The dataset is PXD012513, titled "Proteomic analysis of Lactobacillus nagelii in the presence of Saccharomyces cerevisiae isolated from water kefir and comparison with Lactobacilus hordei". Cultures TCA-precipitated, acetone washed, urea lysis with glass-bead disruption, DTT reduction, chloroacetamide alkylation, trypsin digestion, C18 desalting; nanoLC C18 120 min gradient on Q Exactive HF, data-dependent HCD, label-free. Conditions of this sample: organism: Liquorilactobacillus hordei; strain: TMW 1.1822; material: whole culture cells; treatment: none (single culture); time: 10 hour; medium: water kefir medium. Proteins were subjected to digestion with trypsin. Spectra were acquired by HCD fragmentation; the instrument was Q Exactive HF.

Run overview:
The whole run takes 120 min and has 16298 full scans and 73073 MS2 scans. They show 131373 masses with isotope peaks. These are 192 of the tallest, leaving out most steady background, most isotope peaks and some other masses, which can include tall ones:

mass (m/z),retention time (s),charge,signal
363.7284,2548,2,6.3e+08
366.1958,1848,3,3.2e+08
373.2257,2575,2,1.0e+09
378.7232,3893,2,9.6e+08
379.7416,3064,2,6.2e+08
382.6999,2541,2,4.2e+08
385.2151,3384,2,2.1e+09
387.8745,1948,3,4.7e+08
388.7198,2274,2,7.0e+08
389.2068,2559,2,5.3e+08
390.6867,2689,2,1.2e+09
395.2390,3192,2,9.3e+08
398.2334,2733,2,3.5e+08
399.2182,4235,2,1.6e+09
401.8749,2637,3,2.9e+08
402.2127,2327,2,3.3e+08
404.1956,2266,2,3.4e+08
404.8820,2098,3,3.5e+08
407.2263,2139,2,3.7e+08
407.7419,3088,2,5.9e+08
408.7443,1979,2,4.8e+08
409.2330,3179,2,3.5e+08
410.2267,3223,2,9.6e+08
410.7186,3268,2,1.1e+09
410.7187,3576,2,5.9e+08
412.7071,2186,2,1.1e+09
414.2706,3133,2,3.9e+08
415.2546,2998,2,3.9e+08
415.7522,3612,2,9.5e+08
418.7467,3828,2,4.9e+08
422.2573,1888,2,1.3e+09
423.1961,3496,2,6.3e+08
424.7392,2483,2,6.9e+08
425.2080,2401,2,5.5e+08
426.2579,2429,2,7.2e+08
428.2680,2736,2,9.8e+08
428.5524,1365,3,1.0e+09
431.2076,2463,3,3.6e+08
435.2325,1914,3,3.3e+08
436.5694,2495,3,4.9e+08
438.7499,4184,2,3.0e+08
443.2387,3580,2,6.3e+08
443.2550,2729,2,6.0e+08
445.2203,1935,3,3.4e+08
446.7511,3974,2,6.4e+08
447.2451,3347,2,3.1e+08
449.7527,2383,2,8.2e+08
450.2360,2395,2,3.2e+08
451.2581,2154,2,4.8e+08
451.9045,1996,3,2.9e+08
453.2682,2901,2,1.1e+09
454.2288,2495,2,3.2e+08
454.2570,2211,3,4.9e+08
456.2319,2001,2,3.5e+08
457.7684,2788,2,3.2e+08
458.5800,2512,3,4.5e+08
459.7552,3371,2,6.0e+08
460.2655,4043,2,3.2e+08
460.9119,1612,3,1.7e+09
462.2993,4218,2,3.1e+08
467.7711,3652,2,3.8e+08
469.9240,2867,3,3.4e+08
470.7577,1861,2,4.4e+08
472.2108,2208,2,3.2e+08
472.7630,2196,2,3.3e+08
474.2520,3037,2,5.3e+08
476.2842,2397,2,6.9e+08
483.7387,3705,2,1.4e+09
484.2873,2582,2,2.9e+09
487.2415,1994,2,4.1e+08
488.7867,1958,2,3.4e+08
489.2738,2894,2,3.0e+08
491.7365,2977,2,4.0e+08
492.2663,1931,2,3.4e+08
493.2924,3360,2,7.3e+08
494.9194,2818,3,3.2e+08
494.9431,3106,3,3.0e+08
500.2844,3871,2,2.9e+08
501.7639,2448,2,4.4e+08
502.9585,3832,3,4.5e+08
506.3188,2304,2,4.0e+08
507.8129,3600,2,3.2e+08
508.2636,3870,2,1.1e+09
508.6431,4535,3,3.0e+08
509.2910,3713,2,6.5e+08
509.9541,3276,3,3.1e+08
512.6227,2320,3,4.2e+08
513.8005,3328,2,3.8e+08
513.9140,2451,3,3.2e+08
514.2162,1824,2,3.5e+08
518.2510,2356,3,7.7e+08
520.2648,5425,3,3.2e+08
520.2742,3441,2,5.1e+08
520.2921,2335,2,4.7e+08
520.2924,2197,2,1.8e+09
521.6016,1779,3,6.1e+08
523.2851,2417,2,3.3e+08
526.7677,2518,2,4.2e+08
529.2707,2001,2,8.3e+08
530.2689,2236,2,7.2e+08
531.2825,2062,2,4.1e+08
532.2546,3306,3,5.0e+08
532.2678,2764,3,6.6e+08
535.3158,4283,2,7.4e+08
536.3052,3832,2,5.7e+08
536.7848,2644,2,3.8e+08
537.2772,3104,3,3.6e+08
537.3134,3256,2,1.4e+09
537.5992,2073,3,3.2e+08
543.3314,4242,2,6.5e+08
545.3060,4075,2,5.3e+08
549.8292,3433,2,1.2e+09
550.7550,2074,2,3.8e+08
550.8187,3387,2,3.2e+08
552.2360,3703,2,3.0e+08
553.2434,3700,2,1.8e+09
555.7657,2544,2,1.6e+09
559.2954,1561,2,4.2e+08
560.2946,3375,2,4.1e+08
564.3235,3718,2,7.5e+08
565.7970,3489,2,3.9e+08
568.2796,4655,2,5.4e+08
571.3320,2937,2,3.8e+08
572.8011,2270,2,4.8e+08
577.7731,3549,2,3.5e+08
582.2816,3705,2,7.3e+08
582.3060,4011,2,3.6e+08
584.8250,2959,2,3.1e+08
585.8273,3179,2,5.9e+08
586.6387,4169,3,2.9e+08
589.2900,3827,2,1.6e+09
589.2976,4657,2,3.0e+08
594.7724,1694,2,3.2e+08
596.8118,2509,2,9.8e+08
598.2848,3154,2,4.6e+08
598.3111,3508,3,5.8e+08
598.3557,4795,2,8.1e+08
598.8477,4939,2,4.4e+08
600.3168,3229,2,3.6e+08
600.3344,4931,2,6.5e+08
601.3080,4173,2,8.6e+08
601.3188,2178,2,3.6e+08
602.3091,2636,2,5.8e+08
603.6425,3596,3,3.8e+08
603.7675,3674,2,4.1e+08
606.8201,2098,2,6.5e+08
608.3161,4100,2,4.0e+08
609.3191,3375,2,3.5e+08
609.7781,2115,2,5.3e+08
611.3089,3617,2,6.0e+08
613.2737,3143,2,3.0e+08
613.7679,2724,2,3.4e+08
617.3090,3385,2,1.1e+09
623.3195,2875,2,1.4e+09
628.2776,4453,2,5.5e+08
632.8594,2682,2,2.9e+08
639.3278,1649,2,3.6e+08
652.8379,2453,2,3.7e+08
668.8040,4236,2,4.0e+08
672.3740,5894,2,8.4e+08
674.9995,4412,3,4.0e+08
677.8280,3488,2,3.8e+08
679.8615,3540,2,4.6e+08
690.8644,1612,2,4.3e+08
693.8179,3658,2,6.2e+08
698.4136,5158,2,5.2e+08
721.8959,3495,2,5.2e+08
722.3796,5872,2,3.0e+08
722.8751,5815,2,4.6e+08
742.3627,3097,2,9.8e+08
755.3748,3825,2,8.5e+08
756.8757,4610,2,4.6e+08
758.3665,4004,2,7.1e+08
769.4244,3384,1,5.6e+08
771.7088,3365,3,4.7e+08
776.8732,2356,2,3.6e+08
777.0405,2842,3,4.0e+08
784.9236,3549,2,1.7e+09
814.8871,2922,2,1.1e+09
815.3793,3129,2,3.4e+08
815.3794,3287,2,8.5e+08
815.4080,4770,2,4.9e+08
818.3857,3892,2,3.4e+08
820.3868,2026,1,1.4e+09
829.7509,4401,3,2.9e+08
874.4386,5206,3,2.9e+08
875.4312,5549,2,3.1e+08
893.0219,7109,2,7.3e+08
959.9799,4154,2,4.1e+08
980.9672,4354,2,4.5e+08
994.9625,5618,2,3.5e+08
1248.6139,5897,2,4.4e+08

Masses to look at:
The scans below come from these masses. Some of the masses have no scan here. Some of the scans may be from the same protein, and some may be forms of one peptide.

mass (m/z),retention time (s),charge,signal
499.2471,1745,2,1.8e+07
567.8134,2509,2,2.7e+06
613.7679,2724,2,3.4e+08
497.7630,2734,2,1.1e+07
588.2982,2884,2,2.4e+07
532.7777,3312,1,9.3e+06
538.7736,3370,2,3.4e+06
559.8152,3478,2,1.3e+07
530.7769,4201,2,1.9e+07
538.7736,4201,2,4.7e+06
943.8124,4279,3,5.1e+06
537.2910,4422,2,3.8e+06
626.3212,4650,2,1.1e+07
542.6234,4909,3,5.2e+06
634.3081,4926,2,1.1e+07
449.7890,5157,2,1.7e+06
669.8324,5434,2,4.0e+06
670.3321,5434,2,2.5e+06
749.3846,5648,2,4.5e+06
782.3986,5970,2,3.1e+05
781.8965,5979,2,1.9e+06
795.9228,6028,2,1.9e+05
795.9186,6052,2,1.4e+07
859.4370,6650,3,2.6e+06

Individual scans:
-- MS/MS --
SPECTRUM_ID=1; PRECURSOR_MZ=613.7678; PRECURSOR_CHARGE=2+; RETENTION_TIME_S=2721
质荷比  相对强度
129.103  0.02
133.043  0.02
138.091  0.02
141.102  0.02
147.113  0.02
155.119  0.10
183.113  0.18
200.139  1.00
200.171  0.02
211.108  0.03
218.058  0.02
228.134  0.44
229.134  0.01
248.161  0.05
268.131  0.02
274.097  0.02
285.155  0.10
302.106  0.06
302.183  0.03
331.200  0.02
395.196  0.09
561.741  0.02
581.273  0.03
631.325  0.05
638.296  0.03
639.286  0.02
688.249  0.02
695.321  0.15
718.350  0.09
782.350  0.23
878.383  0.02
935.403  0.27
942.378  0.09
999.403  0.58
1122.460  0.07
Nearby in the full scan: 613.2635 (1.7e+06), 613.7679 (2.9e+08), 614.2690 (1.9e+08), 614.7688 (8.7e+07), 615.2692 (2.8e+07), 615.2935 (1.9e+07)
Fragment matches: none
What it could be: unknown

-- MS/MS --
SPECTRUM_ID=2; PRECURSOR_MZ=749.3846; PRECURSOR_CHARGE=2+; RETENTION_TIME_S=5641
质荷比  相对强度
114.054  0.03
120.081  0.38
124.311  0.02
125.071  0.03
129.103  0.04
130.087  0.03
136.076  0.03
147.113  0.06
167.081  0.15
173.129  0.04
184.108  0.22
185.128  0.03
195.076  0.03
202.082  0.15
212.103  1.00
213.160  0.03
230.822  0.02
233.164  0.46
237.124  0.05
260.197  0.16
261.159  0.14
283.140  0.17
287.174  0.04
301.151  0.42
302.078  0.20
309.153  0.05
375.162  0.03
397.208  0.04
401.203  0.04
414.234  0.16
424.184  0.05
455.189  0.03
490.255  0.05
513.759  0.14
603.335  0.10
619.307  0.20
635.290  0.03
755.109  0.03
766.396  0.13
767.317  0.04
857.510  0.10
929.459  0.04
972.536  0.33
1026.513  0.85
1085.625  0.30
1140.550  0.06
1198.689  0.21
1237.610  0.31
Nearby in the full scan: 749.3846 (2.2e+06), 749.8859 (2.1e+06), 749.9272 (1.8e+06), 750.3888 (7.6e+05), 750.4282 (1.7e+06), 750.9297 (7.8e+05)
Fragment matches: {"147.11": "y1", "260.20": "y2", "490.26": "y4", "603.34": "y5", "766.40": "y6", "929.46": "y7", "1026.51": "y8", "513.76": "y8 2+", "1140.55": "y9", "1237.61": "y10", "619.31": "y10 2+", "261.16": "b2", "129.10": "y1-H2O", "130.09": "y1-NH3", "233.16": "a2", "184.11": "int PN-CO", "212.10": "int PN", "309.15": "int PNP", "424.18": "int PYY", "120.08": "imm. F", "136.08": "imm. Y"}
What it could be:
1. FLPNPYYIDDLK	99%

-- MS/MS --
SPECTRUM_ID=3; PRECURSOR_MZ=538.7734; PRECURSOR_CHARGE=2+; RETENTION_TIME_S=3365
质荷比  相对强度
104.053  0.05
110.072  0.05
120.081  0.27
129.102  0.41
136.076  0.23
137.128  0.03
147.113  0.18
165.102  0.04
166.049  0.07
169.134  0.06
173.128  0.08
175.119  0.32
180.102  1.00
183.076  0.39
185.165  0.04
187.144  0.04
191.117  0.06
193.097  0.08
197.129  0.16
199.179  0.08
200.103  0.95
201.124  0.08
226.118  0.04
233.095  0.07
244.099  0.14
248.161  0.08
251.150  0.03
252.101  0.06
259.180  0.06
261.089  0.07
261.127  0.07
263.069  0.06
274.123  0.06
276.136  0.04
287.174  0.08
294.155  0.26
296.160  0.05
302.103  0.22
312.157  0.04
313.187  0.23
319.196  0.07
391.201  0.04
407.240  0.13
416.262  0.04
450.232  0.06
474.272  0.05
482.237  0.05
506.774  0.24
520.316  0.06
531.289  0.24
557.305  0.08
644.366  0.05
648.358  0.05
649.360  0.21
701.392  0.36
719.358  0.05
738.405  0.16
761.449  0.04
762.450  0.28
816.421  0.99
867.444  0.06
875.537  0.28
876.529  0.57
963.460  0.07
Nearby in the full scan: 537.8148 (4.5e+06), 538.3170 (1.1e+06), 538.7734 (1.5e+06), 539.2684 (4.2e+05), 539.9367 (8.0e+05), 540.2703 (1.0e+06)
Fragment matches: {"175.12": "y1", "531.29": "y4", "644.37": "y5", "701.39": "y6", "816.42": "y7", "963.46": "y8", "482.24": "y8 2+", "261.13": "b2", "450.23": "y8-CH4SO 2+", "197.13": "b2-CH4SO", "312.16": "b3-CH4SO", "506.77": "prec-CH4SO 2+", "104.05": "imm. M"}
What it could be:
1. LM[Oxidation]DGINLER	99%

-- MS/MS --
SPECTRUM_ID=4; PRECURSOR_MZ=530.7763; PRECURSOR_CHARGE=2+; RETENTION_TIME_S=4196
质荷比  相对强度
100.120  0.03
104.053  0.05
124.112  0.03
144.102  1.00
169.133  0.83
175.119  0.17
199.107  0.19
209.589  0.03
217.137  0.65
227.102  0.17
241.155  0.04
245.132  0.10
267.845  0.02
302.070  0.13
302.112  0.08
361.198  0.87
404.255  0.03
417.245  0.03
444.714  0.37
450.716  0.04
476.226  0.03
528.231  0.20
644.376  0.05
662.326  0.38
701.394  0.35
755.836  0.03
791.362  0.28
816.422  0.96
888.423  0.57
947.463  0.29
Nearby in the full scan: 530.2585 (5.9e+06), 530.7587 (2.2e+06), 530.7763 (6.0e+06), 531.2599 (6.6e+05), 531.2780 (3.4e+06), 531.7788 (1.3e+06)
Relative to scan 3, this peptide measures about 15.99 Da lighter. Shared peaks include that scan's y1, y5, y6 and y7. Moved by the same mass: that scan's b2 to 245.13, y8 to 947.46.
Fragment matches: {"175.12": "y1", "417.25": "y3", "644.38": "y5", "701.39": "y6", "816.42": "y7", "947.46": "y8", "245.13": "b2", "217.14": "a2", "104.05": "imm. M"}
What it could be:
1. LMDGINLER	99%

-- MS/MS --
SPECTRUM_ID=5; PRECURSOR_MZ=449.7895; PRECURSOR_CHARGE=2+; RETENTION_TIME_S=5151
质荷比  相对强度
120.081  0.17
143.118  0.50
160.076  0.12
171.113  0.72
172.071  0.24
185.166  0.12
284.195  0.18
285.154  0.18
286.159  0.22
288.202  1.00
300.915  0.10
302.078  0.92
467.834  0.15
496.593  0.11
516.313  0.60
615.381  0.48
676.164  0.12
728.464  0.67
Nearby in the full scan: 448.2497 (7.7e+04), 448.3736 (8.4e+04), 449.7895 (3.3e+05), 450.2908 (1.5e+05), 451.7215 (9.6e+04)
Fragment matches: {"288.20": "y2", "516.31": "y4", "615.38": "y5", "728.46": "y6", "171.11": "b2", "284.20": "b3", "143.12": "a2"}
What it could be:
1. VALVIDLR	99%

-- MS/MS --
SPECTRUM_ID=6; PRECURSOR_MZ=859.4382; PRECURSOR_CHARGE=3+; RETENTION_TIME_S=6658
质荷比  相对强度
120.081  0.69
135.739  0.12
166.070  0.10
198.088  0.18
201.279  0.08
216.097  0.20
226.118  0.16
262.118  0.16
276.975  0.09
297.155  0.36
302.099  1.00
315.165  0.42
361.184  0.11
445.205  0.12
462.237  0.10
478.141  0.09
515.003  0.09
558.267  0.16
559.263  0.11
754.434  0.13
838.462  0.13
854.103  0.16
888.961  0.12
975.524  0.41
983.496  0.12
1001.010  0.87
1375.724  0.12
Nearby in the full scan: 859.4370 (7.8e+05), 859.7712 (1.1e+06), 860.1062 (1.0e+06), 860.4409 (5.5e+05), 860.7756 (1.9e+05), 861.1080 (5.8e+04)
Fragment matches: {"838.46": "y8", "975.52": "y9", "1375.72": "y13", "1001.01": "y19 2+", "216.10": "b2", "315.17": "b3", "462.24": "b4", "198.09": "b2-H2O", "297.16": "b3-H2O", "445.21": "b4-NH3", "558.27": "b5-H2O", "226.12": "int PQ", "262.12": "int FN", "361.18": "int VFN", "120.08": "imm. F"}
What it could be:
1. QSVFNPQGETITDAIHSLGFSTVK	90%

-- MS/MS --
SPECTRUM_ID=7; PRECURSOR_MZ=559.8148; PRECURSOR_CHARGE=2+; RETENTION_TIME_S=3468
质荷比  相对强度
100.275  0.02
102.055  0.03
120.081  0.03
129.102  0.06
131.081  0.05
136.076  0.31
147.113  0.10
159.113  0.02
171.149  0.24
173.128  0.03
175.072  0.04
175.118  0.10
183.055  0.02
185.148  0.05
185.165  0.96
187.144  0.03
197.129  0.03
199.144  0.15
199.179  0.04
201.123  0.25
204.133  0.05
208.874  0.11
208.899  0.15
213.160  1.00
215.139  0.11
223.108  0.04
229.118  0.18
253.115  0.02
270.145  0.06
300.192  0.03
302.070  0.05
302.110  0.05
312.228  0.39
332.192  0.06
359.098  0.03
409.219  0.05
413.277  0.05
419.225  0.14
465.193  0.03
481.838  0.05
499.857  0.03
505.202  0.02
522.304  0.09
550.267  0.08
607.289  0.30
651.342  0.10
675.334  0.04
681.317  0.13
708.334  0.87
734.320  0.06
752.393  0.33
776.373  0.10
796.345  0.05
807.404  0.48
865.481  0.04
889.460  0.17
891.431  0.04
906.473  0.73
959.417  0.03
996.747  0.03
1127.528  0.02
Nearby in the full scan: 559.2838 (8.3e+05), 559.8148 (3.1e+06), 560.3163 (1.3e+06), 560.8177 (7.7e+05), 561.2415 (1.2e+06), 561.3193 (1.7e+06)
Fragment matches: {"147.11": "y1", "204.13": "y2", "332.19": "y4", "419.23": "y5", "550.27": "y6", "607.29": "y7", "708.33": "y8", "807.40": "y9", "906.47": "y10", "213.16": "b2", "312.23": "b3", "129.10": "y1-H2O", "185.17": "a2", "171.15": "int VV-CO", "173.13": "int VT-CO", "199.14": "int VV", "201.12": "int VT", "300.19": "int VVT"}
What it could be:
1. LVVVTGMSGAGK	99%

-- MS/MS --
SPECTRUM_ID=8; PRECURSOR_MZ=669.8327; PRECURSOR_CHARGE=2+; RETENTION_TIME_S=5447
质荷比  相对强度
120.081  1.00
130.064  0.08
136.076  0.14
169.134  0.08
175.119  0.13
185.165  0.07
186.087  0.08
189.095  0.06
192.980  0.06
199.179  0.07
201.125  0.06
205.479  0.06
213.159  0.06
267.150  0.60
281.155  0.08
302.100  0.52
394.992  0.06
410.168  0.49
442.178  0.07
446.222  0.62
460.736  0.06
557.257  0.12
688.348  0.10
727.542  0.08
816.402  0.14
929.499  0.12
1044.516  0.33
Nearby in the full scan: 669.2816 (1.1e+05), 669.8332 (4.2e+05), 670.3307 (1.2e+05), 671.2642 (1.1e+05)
Fragment matches: {"446.22": "y4", "688.35": "y6", "816.40": "y7", "1044.52": "y9", "410.17": "b3", "557.26": "y5-H2O", "267.15": "a2", "120.08": "imm. F"}
What it could be:
1. FFDLQLEPSDK	99%

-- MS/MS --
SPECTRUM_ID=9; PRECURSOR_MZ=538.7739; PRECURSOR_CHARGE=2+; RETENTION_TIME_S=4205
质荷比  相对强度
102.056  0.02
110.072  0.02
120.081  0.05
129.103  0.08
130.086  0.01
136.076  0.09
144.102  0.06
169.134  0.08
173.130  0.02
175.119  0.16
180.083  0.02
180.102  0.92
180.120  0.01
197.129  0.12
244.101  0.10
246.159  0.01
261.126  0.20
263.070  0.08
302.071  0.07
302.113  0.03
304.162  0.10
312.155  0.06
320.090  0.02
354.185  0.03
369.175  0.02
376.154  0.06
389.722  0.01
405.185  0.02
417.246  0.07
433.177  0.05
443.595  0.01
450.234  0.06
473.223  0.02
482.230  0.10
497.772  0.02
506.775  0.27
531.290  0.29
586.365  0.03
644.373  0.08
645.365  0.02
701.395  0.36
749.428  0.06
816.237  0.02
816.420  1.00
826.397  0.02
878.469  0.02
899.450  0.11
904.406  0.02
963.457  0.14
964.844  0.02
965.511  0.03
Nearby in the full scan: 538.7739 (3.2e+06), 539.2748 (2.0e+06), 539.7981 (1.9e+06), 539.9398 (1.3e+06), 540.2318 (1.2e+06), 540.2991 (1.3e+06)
The same precursor as scan 3, but 14 min later. Shared peaks include that scan's b2, y1, y4, y5, y6, y7, y8 and y8 2+.
Fragment matches: {"175.12": "y1", "304.16": "y2", "417.25": "y3", "531.29": "y4", "644.37": "y5", "701.40": "y6", "816.42": "y7", "963.46": "y8", "482.23": "y8 2+", "261.13": "b2", "376.15": "b3", "433.18": "b4", "450.23": "y8-CH4SO 2+", "473.22": "y8-H2O 2+", "197.13": "b2-CH4SO", "312.16": "b3-CH4SO", "369.18": "b4-CH4SO", "506.78": "prec-CH4SO 2+", "263.07": "int M[Oxidation]D", "320.09": "int M[Oxidation]DG", "102.06": "imm. E"}
What it could be:
1. LM[Oxidation]DGINLER	99%

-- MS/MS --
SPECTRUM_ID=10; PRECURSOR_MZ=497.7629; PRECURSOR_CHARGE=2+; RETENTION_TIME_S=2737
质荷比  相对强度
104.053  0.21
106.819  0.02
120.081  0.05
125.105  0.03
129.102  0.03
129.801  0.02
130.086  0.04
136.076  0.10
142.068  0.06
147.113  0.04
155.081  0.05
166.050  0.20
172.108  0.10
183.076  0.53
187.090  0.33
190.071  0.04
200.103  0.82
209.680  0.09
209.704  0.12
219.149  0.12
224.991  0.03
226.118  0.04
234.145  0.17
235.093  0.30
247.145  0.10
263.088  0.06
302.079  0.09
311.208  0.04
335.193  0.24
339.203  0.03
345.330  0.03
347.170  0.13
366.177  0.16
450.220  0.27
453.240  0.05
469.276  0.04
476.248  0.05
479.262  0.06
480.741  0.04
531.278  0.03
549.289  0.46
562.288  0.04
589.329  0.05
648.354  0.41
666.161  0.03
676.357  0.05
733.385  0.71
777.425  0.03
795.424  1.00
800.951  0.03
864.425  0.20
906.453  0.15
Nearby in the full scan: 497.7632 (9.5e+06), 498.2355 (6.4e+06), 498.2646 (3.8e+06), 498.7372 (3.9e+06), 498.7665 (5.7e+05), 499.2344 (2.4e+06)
Fragment matches: {"147.11": "y1", "234.15": "y2", "335.19": "y3", "450.22": "y4", "549.29": "y5", "648.35": "y6", "795.42": "y7", "200.10": "b2", "347.17": "b3", "129.10": "y1-H2O", "130.09": "y1-NH3", "531.28": "y5-H2O", "906.45": "y8-NH3", "453.24": "y8-H2O 2+", "183.08": "b2-NH3", "172.11": "a2", "219.15": "int FV-CO", "247.15": "int FV", "120.08": "imm. F"}
What it could be:
1. AQFVVDTSK	99%
Likely co-fragmented peptide: MMGSLETAR, charge 2, m/z 498.24; its peaks: b2 263.09, y4 476.25, y5 589.33, y7 733.39, y8 864.43

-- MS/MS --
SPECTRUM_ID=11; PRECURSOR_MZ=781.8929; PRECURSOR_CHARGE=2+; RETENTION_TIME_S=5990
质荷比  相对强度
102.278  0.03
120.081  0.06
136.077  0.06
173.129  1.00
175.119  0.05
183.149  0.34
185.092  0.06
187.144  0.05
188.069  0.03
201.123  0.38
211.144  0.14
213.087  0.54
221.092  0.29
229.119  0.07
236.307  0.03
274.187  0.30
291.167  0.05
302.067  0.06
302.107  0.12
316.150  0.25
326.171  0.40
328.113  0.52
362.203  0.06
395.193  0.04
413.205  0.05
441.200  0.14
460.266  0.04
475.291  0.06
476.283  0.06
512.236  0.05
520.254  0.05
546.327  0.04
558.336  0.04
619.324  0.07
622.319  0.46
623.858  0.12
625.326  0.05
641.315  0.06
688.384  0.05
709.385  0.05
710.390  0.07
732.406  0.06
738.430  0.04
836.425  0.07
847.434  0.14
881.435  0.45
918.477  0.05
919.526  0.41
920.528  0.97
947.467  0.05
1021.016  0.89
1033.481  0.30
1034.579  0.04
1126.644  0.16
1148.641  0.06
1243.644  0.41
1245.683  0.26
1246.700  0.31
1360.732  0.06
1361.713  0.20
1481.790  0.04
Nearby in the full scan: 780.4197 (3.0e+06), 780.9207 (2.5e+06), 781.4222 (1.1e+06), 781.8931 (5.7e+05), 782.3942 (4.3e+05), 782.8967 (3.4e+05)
Fragment matches: {"175.12": "y1", "274.19": "y2", "520.25": "y4", "619.32": "y5", "732.41": "y6", "847.43": "y7", "918.48": "y8", "1243.64": "y11", "622.32": "y11 2+", "221.09": "b2", "136.08": "imm. Y"}
What it could be:
1. YGVPIDADIVMDVR	90%

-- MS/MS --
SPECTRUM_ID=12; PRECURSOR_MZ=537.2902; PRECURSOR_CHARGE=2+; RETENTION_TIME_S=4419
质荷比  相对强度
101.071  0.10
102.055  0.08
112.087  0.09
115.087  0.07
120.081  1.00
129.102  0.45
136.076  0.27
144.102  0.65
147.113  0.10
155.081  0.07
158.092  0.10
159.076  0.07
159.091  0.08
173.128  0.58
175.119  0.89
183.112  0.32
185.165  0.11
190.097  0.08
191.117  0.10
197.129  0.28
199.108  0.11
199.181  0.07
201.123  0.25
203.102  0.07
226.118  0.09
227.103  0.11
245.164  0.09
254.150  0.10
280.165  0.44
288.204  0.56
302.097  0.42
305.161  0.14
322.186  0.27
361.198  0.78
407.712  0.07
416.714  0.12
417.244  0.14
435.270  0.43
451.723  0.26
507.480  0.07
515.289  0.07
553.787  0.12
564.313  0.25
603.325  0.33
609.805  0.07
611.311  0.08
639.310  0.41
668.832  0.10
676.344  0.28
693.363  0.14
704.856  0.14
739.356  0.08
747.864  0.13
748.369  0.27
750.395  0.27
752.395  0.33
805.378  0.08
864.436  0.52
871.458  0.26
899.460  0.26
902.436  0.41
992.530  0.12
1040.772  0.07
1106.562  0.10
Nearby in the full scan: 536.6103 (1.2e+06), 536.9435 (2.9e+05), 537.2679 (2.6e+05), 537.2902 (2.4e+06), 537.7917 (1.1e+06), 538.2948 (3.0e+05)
Fragment matches: {"175.12": "y1", "322.19": "y2", "435.27": "y3", "564.31": "y4", "693.36": "y5", "639.31": "b5", "752.40": "b6", "899.46": "b7", "158.09": "y1-NH3", "305.16": "y2-NH3", "416.71": "y6-NH3 2+", "197.13": "a2", "611.31": "a5", "101.07": "imm. Q", "102.06": "imm. E", "112.09": "imm. R-NH3", "120.08": "imm. F"}
What it could be:
1. [Gln->pyro-Glu]-QLREEIFR	99%

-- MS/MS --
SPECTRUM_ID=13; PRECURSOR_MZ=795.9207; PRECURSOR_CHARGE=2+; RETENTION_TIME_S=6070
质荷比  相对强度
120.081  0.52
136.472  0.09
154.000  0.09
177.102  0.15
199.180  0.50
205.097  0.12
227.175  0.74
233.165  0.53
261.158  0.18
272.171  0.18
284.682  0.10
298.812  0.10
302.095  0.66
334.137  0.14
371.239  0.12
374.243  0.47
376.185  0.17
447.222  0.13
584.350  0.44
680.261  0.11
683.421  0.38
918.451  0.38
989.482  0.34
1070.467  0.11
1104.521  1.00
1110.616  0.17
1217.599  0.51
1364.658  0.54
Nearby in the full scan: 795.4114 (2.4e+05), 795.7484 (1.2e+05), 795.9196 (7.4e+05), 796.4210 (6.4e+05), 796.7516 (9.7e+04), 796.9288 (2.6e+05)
Fragment matches: {"918.45": "y8", "989.48": "y9", "1104.52": "y10", "1217.60": "y11", "1364.66": "y12", "227.18": "b2", "374.24": "b3", "199.18": "a2", "233.17": "int LF-CO", "261.16": "int LF", "376.19": "int FLD", "447.22": "int FLDA", "120.08": "imm. F"}
What it could be:
1. ILFLDASDEELVAR	90%
Likely co-fragmented peptide: GFEFENAIVGGVVPR, charge 2, m/z 795.92; its peaks: b2 205.10, y2 272.17, b3 334.14, y3 371.24, y6 584.35, y7 683.42, y11 1110.62

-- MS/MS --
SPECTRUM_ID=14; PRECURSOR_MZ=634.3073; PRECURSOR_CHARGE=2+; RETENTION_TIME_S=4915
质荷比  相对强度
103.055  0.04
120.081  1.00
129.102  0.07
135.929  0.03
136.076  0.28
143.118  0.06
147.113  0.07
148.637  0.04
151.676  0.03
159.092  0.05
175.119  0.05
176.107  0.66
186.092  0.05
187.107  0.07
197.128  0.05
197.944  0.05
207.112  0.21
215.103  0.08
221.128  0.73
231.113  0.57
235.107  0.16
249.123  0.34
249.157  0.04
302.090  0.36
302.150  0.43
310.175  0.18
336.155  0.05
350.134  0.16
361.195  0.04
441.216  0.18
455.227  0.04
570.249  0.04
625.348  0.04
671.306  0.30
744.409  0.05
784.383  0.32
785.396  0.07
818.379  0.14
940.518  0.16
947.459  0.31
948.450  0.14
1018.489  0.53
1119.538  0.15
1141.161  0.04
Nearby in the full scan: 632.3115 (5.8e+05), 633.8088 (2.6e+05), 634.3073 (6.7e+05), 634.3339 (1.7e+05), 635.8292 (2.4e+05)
Fragment matches: none
What it could be: unknown

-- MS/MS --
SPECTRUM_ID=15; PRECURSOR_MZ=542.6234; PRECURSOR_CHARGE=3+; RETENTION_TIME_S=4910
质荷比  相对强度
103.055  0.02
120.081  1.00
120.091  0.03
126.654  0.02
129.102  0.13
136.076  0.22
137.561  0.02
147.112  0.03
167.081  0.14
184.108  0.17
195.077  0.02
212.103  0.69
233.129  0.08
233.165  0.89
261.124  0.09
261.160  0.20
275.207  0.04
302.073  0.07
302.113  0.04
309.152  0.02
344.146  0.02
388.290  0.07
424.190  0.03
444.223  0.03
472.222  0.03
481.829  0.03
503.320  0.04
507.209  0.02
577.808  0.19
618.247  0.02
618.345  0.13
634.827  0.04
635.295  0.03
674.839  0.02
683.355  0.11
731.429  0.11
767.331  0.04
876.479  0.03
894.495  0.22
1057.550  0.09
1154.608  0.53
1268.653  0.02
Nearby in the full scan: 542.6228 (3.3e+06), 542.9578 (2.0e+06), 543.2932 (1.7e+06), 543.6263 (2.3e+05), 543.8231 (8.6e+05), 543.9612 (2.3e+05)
Compared with scan 2, the neutral mass is about 128.09 Da heavier. Shared peaks include scan 2's b2 and y1. Shifted by that mass: that scan's y2 to 388.29 (y3 here), y4 to 618.35 (y5 here), y5 to 731.43 (y6 here), y6 to 894.50 (y7 here), y7 to 1057.55 (y8 here).
Fragment matches: {"147.11": "y1", "275.21": "y2", "388.29": "y3", "503.32": "y4", "618.35": "y5", "731.43": "y6", "894.50": "y7", "1057.55": "y8", "1154.61": "y9", "577.81": "y9 2+", "1268.65": "y10", "634.83": "y10 2+", "683.36": "y11 2+", "261.16": "b2", "129.10": "y1-H2O", "876.48": "y7-H2O", "674.84": "y11-NH3 2+", "233.17": "a2", "184.11": "int PN-CO", "212.10": "int PN", "233.13": "int PY-CO", "261.12": "int PY", "344.15": "int IDD", "507.21": "int YIDD", "120.08": "imm. F", "136.08": "imm. Y"}
What it could be:
1. FLPNPYYIDDLKK	99%

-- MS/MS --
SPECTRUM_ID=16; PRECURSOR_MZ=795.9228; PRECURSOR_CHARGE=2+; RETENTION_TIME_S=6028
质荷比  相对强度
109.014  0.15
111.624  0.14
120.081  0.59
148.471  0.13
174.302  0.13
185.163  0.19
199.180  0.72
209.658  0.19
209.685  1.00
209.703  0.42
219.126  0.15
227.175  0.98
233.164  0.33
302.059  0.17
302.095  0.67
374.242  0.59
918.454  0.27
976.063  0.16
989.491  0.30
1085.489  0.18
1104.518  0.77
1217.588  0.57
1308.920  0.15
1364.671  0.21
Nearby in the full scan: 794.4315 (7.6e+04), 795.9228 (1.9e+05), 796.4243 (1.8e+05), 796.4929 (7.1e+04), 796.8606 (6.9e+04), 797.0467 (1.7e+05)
Same precursor as scan 13. The peaks in common include scan 13's b2, b3, y8, y9, y10 and y12.
Fragment matches: {"918.45": "y8", "989.49": "y9", "1104.52": "y10", "1364.67": "y12", "227.18": "b2", "374.24": "b3", "199.18": "a2", "120.08": "imm. F"}
What it could be:
1. ILFLDASDEELVAR	90%

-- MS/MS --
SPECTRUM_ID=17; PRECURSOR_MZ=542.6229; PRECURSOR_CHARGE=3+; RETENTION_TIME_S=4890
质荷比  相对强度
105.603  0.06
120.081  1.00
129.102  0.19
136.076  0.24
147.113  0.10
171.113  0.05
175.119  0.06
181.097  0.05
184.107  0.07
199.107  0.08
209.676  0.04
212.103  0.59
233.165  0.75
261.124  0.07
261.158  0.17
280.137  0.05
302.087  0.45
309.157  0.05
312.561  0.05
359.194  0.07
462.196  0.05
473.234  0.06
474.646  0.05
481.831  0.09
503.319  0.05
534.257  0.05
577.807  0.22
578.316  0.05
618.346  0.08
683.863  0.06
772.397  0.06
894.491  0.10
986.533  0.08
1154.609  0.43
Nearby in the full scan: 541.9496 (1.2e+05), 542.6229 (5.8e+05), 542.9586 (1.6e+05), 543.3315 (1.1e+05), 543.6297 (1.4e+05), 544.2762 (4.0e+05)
The same precursor as scan 15 and at about the same time. The peaks in common include that scan's b2, y1, y4, y5, y7, y9 and y9 2+.
Fragment matches: {"147.11": "y1", "503.32": "y4", "618.35": "y5", "894.49": "y7", "1154.61": "y9", "577.81": "y9 2+", "261.16": "b2", "129.10": "y1-H2O", "233.17": "a2", "184.11": "int PN-CO", "212.10": "int PN", "261.12": "int PY", "309.16": "int PNP", "120.08": "imm. F", "136.08": "imm. Y"}
What it could be:
1. FLPNPYYIDDLKK	99%

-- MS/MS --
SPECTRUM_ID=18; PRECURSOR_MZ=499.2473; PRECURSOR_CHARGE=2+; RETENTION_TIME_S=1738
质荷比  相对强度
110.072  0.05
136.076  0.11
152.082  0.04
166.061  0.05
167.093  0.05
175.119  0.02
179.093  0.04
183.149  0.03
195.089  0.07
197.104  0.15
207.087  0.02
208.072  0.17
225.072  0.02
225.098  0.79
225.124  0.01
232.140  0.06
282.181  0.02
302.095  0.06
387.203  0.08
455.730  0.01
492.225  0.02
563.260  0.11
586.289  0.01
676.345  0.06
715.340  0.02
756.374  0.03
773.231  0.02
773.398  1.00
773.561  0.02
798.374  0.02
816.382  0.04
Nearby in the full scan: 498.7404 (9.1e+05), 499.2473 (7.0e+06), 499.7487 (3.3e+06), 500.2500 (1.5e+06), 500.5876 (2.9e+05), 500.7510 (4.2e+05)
Fragment matches: {"175.12": "y1", "232.14": "y2", "492.23": "y4", "563.26": "y5", "676.35": "y6", "773.40": "y7", "387.20": "y7 2+", "455.73": "y8 2+", "225.10": "b2", "756.37": "y7-NH3", "207.09": "b2-H2O", "197.10": "a2", "282.18": "int PLA", "110.07": "imm. H"}
What it could be:
1. SHPLAMEGR	99%

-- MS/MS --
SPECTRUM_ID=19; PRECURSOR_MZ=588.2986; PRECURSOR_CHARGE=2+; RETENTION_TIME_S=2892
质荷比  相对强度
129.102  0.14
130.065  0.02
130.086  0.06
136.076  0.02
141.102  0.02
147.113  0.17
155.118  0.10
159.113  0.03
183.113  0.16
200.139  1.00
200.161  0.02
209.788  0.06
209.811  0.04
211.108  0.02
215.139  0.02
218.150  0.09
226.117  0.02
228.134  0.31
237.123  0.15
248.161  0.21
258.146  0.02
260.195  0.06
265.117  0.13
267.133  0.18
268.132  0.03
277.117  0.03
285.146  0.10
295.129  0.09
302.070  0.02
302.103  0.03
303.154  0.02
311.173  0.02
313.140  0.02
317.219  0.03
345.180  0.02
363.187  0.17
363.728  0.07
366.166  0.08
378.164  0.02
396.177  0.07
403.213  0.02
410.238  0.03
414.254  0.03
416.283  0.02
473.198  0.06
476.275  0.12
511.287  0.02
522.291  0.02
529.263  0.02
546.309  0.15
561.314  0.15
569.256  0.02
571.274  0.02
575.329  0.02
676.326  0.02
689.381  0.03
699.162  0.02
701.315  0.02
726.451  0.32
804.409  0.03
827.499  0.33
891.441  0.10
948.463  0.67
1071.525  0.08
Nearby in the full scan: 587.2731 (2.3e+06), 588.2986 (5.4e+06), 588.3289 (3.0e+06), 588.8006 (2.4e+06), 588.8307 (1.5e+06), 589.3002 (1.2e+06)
Fragment matches: {"147.11": "y1", "248.16": "y2", "363.19": "y3", "476.28": "y4", "689.38": "y6", "804.41": "y7", "891.44": "y8", "948.46": "y9", "228.13": "b2", "129.10": "y1-H2O", "130.09": "y1-NH3", "345.18": "y3-H2O", "211.11": "b2-NH3", "268.13": "b3-NH3", "200.14": "a2", "258.15": "int LGS"}
What it could be:
1. NLGSDNVIDTK	99%

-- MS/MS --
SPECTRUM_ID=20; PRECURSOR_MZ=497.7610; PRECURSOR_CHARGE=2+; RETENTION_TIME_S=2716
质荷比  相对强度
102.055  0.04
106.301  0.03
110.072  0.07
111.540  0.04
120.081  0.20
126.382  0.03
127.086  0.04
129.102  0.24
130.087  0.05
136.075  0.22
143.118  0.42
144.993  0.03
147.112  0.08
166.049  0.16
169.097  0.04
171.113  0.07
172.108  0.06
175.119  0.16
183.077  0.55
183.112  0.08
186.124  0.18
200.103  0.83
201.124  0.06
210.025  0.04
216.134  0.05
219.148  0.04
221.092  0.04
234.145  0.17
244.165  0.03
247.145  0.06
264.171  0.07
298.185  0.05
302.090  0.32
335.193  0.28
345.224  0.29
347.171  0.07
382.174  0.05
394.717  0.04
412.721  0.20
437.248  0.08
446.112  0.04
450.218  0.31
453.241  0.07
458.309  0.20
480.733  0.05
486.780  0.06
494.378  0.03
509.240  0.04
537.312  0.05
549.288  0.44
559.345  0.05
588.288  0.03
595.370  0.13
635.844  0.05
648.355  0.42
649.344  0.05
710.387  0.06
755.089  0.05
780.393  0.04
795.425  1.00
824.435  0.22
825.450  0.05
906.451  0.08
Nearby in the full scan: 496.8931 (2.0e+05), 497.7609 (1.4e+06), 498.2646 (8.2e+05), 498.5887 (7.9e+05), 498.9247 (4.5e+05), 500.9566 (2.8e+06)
The same precursor as scan 10 and at about the same time. The peaks in common include scan 10's b3, y1, y2, y3, y4, y5, y6 and y7.
Fragment matches: {"147.11": "y1", "234.15": "y2", "335.19": "y3", "450.22": "y4", "549.29": "y5", "648.36": "y6", "795.43": "y7", "200.10": "b2", "347.17": "b3", "129.10": "y1-H2O", "130.09": "y1-NH3", "216.13": "y2-H2O", "906.45": "y8-NH3", "453.24": "y8-H2O 2+", "183.08": "b2-NH3", "172.11": "a2", "219.15": "int FV-CO", "247.15": "int FV", "120.08": "imm. F"}
What it could be:
1. AQFVVDTSK	90%

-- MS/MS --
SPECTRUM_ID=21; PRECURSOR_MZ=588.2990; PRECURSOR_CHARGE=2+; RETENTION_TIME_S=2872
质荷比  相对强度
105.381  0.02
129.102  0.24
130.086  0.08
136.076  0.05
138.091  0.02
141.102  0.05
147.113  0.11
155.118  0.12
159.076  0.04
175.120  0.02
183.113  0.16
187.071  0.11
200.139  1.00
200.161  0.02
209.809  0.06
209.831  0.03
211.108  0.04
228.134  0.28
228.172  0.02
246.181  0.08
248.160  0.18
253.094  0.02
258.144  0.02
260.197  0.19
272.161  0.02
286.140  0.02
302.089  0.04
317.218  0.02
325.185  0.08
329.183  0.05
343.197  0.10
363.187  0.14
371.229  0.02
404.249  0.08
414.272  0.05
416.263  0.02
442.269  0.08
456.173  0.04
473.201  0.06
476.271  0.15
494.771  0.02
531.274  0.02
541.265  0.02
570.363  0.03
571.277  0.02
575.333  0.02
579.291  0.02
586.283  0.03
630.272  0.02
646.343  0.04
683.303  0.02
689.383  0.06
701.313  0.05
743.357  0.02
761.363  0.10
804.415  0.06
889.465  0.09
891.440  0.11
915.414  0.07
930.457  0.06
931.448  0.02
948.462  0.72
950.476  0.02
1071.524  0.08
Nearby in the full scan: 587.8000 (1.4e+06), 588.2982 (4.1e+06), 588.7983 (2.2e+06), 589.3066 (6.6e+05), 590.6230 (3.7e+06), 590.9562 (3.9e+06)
Same precursor as scan 19 and at about the same time. Recurring here: scan 19's y1, y2, y3, y4, y6, y7, y8 and y9.
Fragment matches: {"147.11": "y1", "248.16": "y2", "363.19": "y3", "476.27": "y4", "689.38": "y6", "804.42": "y7", "891.44": "y8", "948.46": "y9", "531.27": "y10 2+", "228.13": "b2", "129.10": "y1-H2O", "130.09": "y1-NH3", "930.46": "y9-H2O", "211.11": "b2-NH3", "683.30": "b7-NH3", "200.14": "a2", "579.29": "prec-H2O 2+", "258.14": "int LGS"}
What it could be:
1. NLGSDNVIDTK	99%
Likely co-fragmented peptide: DAVKDAAEDLK, charge 2, m/z 587.80; its peaks: b2 187.07, y2 260.20, b3 286.14, y6 646.34, y7 761.36, y8 889.47

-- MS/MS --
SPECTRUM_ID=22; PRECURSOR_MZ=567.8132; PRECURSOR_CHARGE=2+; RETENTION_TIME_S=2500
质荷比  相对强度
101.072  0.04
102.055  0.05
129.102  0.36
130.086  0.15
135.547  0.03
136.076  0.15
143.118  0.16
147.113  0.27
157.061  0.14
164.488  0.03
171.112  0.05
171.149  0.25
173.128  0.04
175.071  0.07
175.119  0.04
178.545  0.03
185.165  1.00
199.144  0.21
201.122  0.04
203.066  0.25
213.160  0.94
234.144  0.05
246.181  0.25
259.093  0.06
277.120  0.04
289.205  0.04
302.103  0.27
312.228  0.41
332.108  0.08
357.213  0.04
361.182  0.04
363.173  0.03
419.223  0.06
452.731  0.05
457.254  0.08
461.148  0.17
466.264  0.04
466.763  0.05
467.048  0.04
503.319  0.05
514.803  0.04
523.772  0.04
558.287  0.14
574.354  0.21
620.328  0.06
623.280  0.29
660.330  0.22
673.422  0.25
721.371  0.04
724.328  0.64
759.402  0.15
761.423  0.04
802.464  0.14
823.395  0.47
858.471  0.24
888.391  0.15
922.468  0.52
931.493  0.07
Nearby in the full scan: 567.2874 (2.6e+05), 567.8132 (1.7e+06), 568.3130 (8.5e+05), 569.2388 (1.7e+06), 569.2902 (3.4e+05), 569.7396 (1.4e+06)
Compared with scan 7, this peptide measures about 16.00 Da heavier. Shared peaks include that scan's b2, b3, y1 and y5. Moved by the same mass: scan 7's y7 to 623.28, y8 to 724.33, y9 to 823.40, y10 to 922.47.
Fragment matches: {"147.11": "y1", "419.22": "y5", "623.28": "y7", "724.33": "y8", "823.40": "y9", "922.47": "y10", "213.16": "b2", "312.23": "b3", "931.49": "b10", "129.10": "y1-H2O", "130.09": "y1-NH3", "660.33": "y8-CH4SO", "759.40": "y9-CH4SO", "858.47": "y10-CH4SO", "452.73": "y10-H2O 2+", "185.17": "a2", "171.15": "int VV-CO", "173.13": "int VT-CO", "199.14": "int VV", "201.12": "int VT", "357.21": "int VVTG"}
What it could be:
1. LVVVTGM[Oxidation]SGAGK	99%

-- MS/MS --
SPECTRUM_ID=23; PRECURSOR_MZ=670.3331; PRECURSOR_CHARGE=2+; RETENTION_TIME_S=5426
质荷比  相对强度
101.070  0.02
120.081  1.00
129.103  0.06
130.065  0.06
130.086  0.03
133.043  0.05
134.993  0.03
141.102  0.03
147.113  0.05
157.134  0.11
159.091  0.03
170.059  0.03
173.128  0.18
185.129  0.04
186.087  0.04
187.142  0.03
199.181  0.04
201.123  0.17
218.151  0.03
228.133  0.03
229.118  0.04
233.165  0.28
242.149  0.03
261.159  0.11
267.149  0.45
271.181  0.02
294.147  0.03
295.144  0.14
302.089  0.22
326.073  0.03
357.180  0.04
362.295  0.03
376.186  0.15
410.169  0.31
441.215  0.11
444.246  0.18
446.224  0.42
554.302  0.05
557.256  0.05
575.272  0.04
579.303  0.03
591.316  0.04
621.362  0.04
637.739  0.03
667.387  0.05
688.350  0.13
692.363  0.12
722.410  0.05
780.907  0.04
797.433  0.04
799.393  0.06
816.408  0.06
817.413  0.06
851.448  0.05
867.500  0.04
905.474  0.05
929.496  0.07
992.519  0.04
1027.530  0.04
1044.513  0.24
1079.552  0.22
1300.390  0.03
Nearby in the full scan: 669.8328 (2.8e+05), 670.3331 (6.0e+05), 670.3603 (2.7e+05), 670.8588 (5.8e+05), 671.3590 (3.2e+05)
Fragment matches: {"147.11": "y1", "446.22": "y4", "575.27": "y5", "688.35": "y6", "816.41": "y7", "929.50": "y8", "1044.51": "y9", "295.14": "b2", "410.17": "b3", "129.10": "y1-H2O", "130.09": "y1-NH3", "557.26": "y5-H2O", "267.15": "a2", "201.12": "int DL-CO", "229.12": "int DL", "242.15": "int LQ", "376.19": "int FDL", "101.07": "imm. Q", "120.08": "imm. F", "817.41": "y7 iso1"}
What it could be:
1. FFDLQLEPSDK isolated at M+1	99%

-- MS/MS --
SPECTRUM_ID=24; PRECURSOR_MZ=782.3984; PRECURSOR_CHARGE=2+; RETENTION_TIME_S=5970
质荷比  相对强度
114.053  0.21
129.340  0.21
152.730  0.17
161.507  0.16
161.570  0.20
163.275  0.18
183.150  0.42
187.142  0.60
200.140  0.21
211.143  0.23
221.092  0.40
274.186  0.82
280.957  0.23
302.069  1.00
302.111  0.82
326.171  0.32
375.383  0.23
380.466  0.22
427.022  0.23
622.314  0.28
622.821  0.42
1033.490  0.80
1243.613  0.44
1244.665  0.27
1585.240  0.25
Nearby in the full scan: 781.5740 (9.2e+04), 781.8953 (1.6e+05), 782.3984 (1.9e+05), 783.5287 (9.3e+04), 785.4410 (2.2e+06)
Fragment matches: {"274.19": "y2", "1033.49": "y9", "1243.61": "y11", "622.31": "y11 2+", "221.09": "b2", "326.17": "int PID"}
What it could be:
1. YGVPIDADIVMDVR isolated at M+1	80%

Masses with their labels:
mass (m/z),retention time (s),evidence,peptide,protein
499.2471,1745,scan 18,SHPLAMEGR,RNase adaptor protein RapZ (A0A3Q8CCK8)
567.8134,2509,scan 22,LVVVTGM[Oxidation]SGAGK,RNase adaptor protein RapZ (A0A3Q8CCK8)
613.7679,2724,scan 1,unassigned,-
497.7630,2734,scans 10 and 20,AQFVVDTSK,RNase adaptor protein RapZ (A0A3Q8CCK8)
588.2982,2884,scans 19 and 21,NLGSDNVIDTK,RNase adaptor protein RapZ (A0A3Q8CCK8)
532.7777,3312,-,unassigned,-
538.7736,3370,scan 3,LM[Oxidation]DGINLER,RNase adaptor protein RapZ (A0A3Q8CCK8)
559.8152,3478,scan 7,LVVVTGMSGAGK,RNase adaptor protein RapZ (A0A3Q8CCK8)
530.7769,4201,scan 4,LMDGINLER,RNase adaptor protein RapZ (A0A3Q8CCK8)
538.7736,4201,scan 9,LM[Oxidation]DGINLER,RNase adaptor protein RapZ (A0A3Q8CCK8)
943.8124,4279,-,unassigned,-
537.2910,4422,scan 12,[Gln->pyro-Glu]-QLREEIFR,RNase adaptor protein RapZ (A0A3Q8CCK8)
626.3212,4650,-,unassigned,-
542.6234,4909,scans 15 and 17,FLPNPYYIDDLKK,RNase adaptor protein RapZ (A0A3Q8CCK8)
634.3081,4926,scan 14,unassigned,-
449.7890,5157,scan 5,VALVIDLR,RNase adaptor protein RapZ (A0A3Q8CCK8)
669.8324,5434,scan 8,FFDLQLEPSDK,purS
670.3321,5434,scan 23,FFDLQLEPSDK isolated at M+1,purS
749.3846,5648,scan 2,FLPNPYYIDDLK,RNase adaptor protein RapZ (A0A3Q8CCK8)
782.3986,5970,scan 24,YGVPIDADIVMDVR isolated at M+1 (uncertain),"RNase adaptor protein RapZ (A0A3Q8CCK8), if the peptide is right"
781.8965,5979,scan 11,YGVPIDADIVMDVR,RNase adaptor protein RapZ (A0A3Q8CCK8)
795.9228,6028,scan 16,ILFLDASDEELVAR,RNase adaptor protein RapZ (A0A3Q8CCK8)
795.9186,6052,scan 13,ILFLDASDEELVAR,RNase adaptor protein RapZ (A0A3Q8CCK8)
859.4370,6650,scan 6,QSVFNPQGETITDAIHSLGFSTVK,purS

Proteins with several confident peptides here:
- Scans 2, 3, 4, 5, 7, 9, 10, 11, 12, 13, 15, 16, 17, 18, 19, 20, 21 and 22: 11 peptides of RNase adaptor protein RapZ (BSQ49_03125, A0A3Q8CCK8, Liquorilactobacillus hordei). These scans cover residues 7-18, 57-64, 78-102, 109-126, 136-144, 149-156 and 177-203 of its 294 residues. Scan 24 may belong here too.
- Scans 6, 8 and 23: 2 peptides of Phosphoribosylformylglycinamidine synthase subunit PurS (purS, A0A3S6QN35, Liquorilactobacillus hordei). These scans cover residues 12-35 and 42-52 of its 82 residues.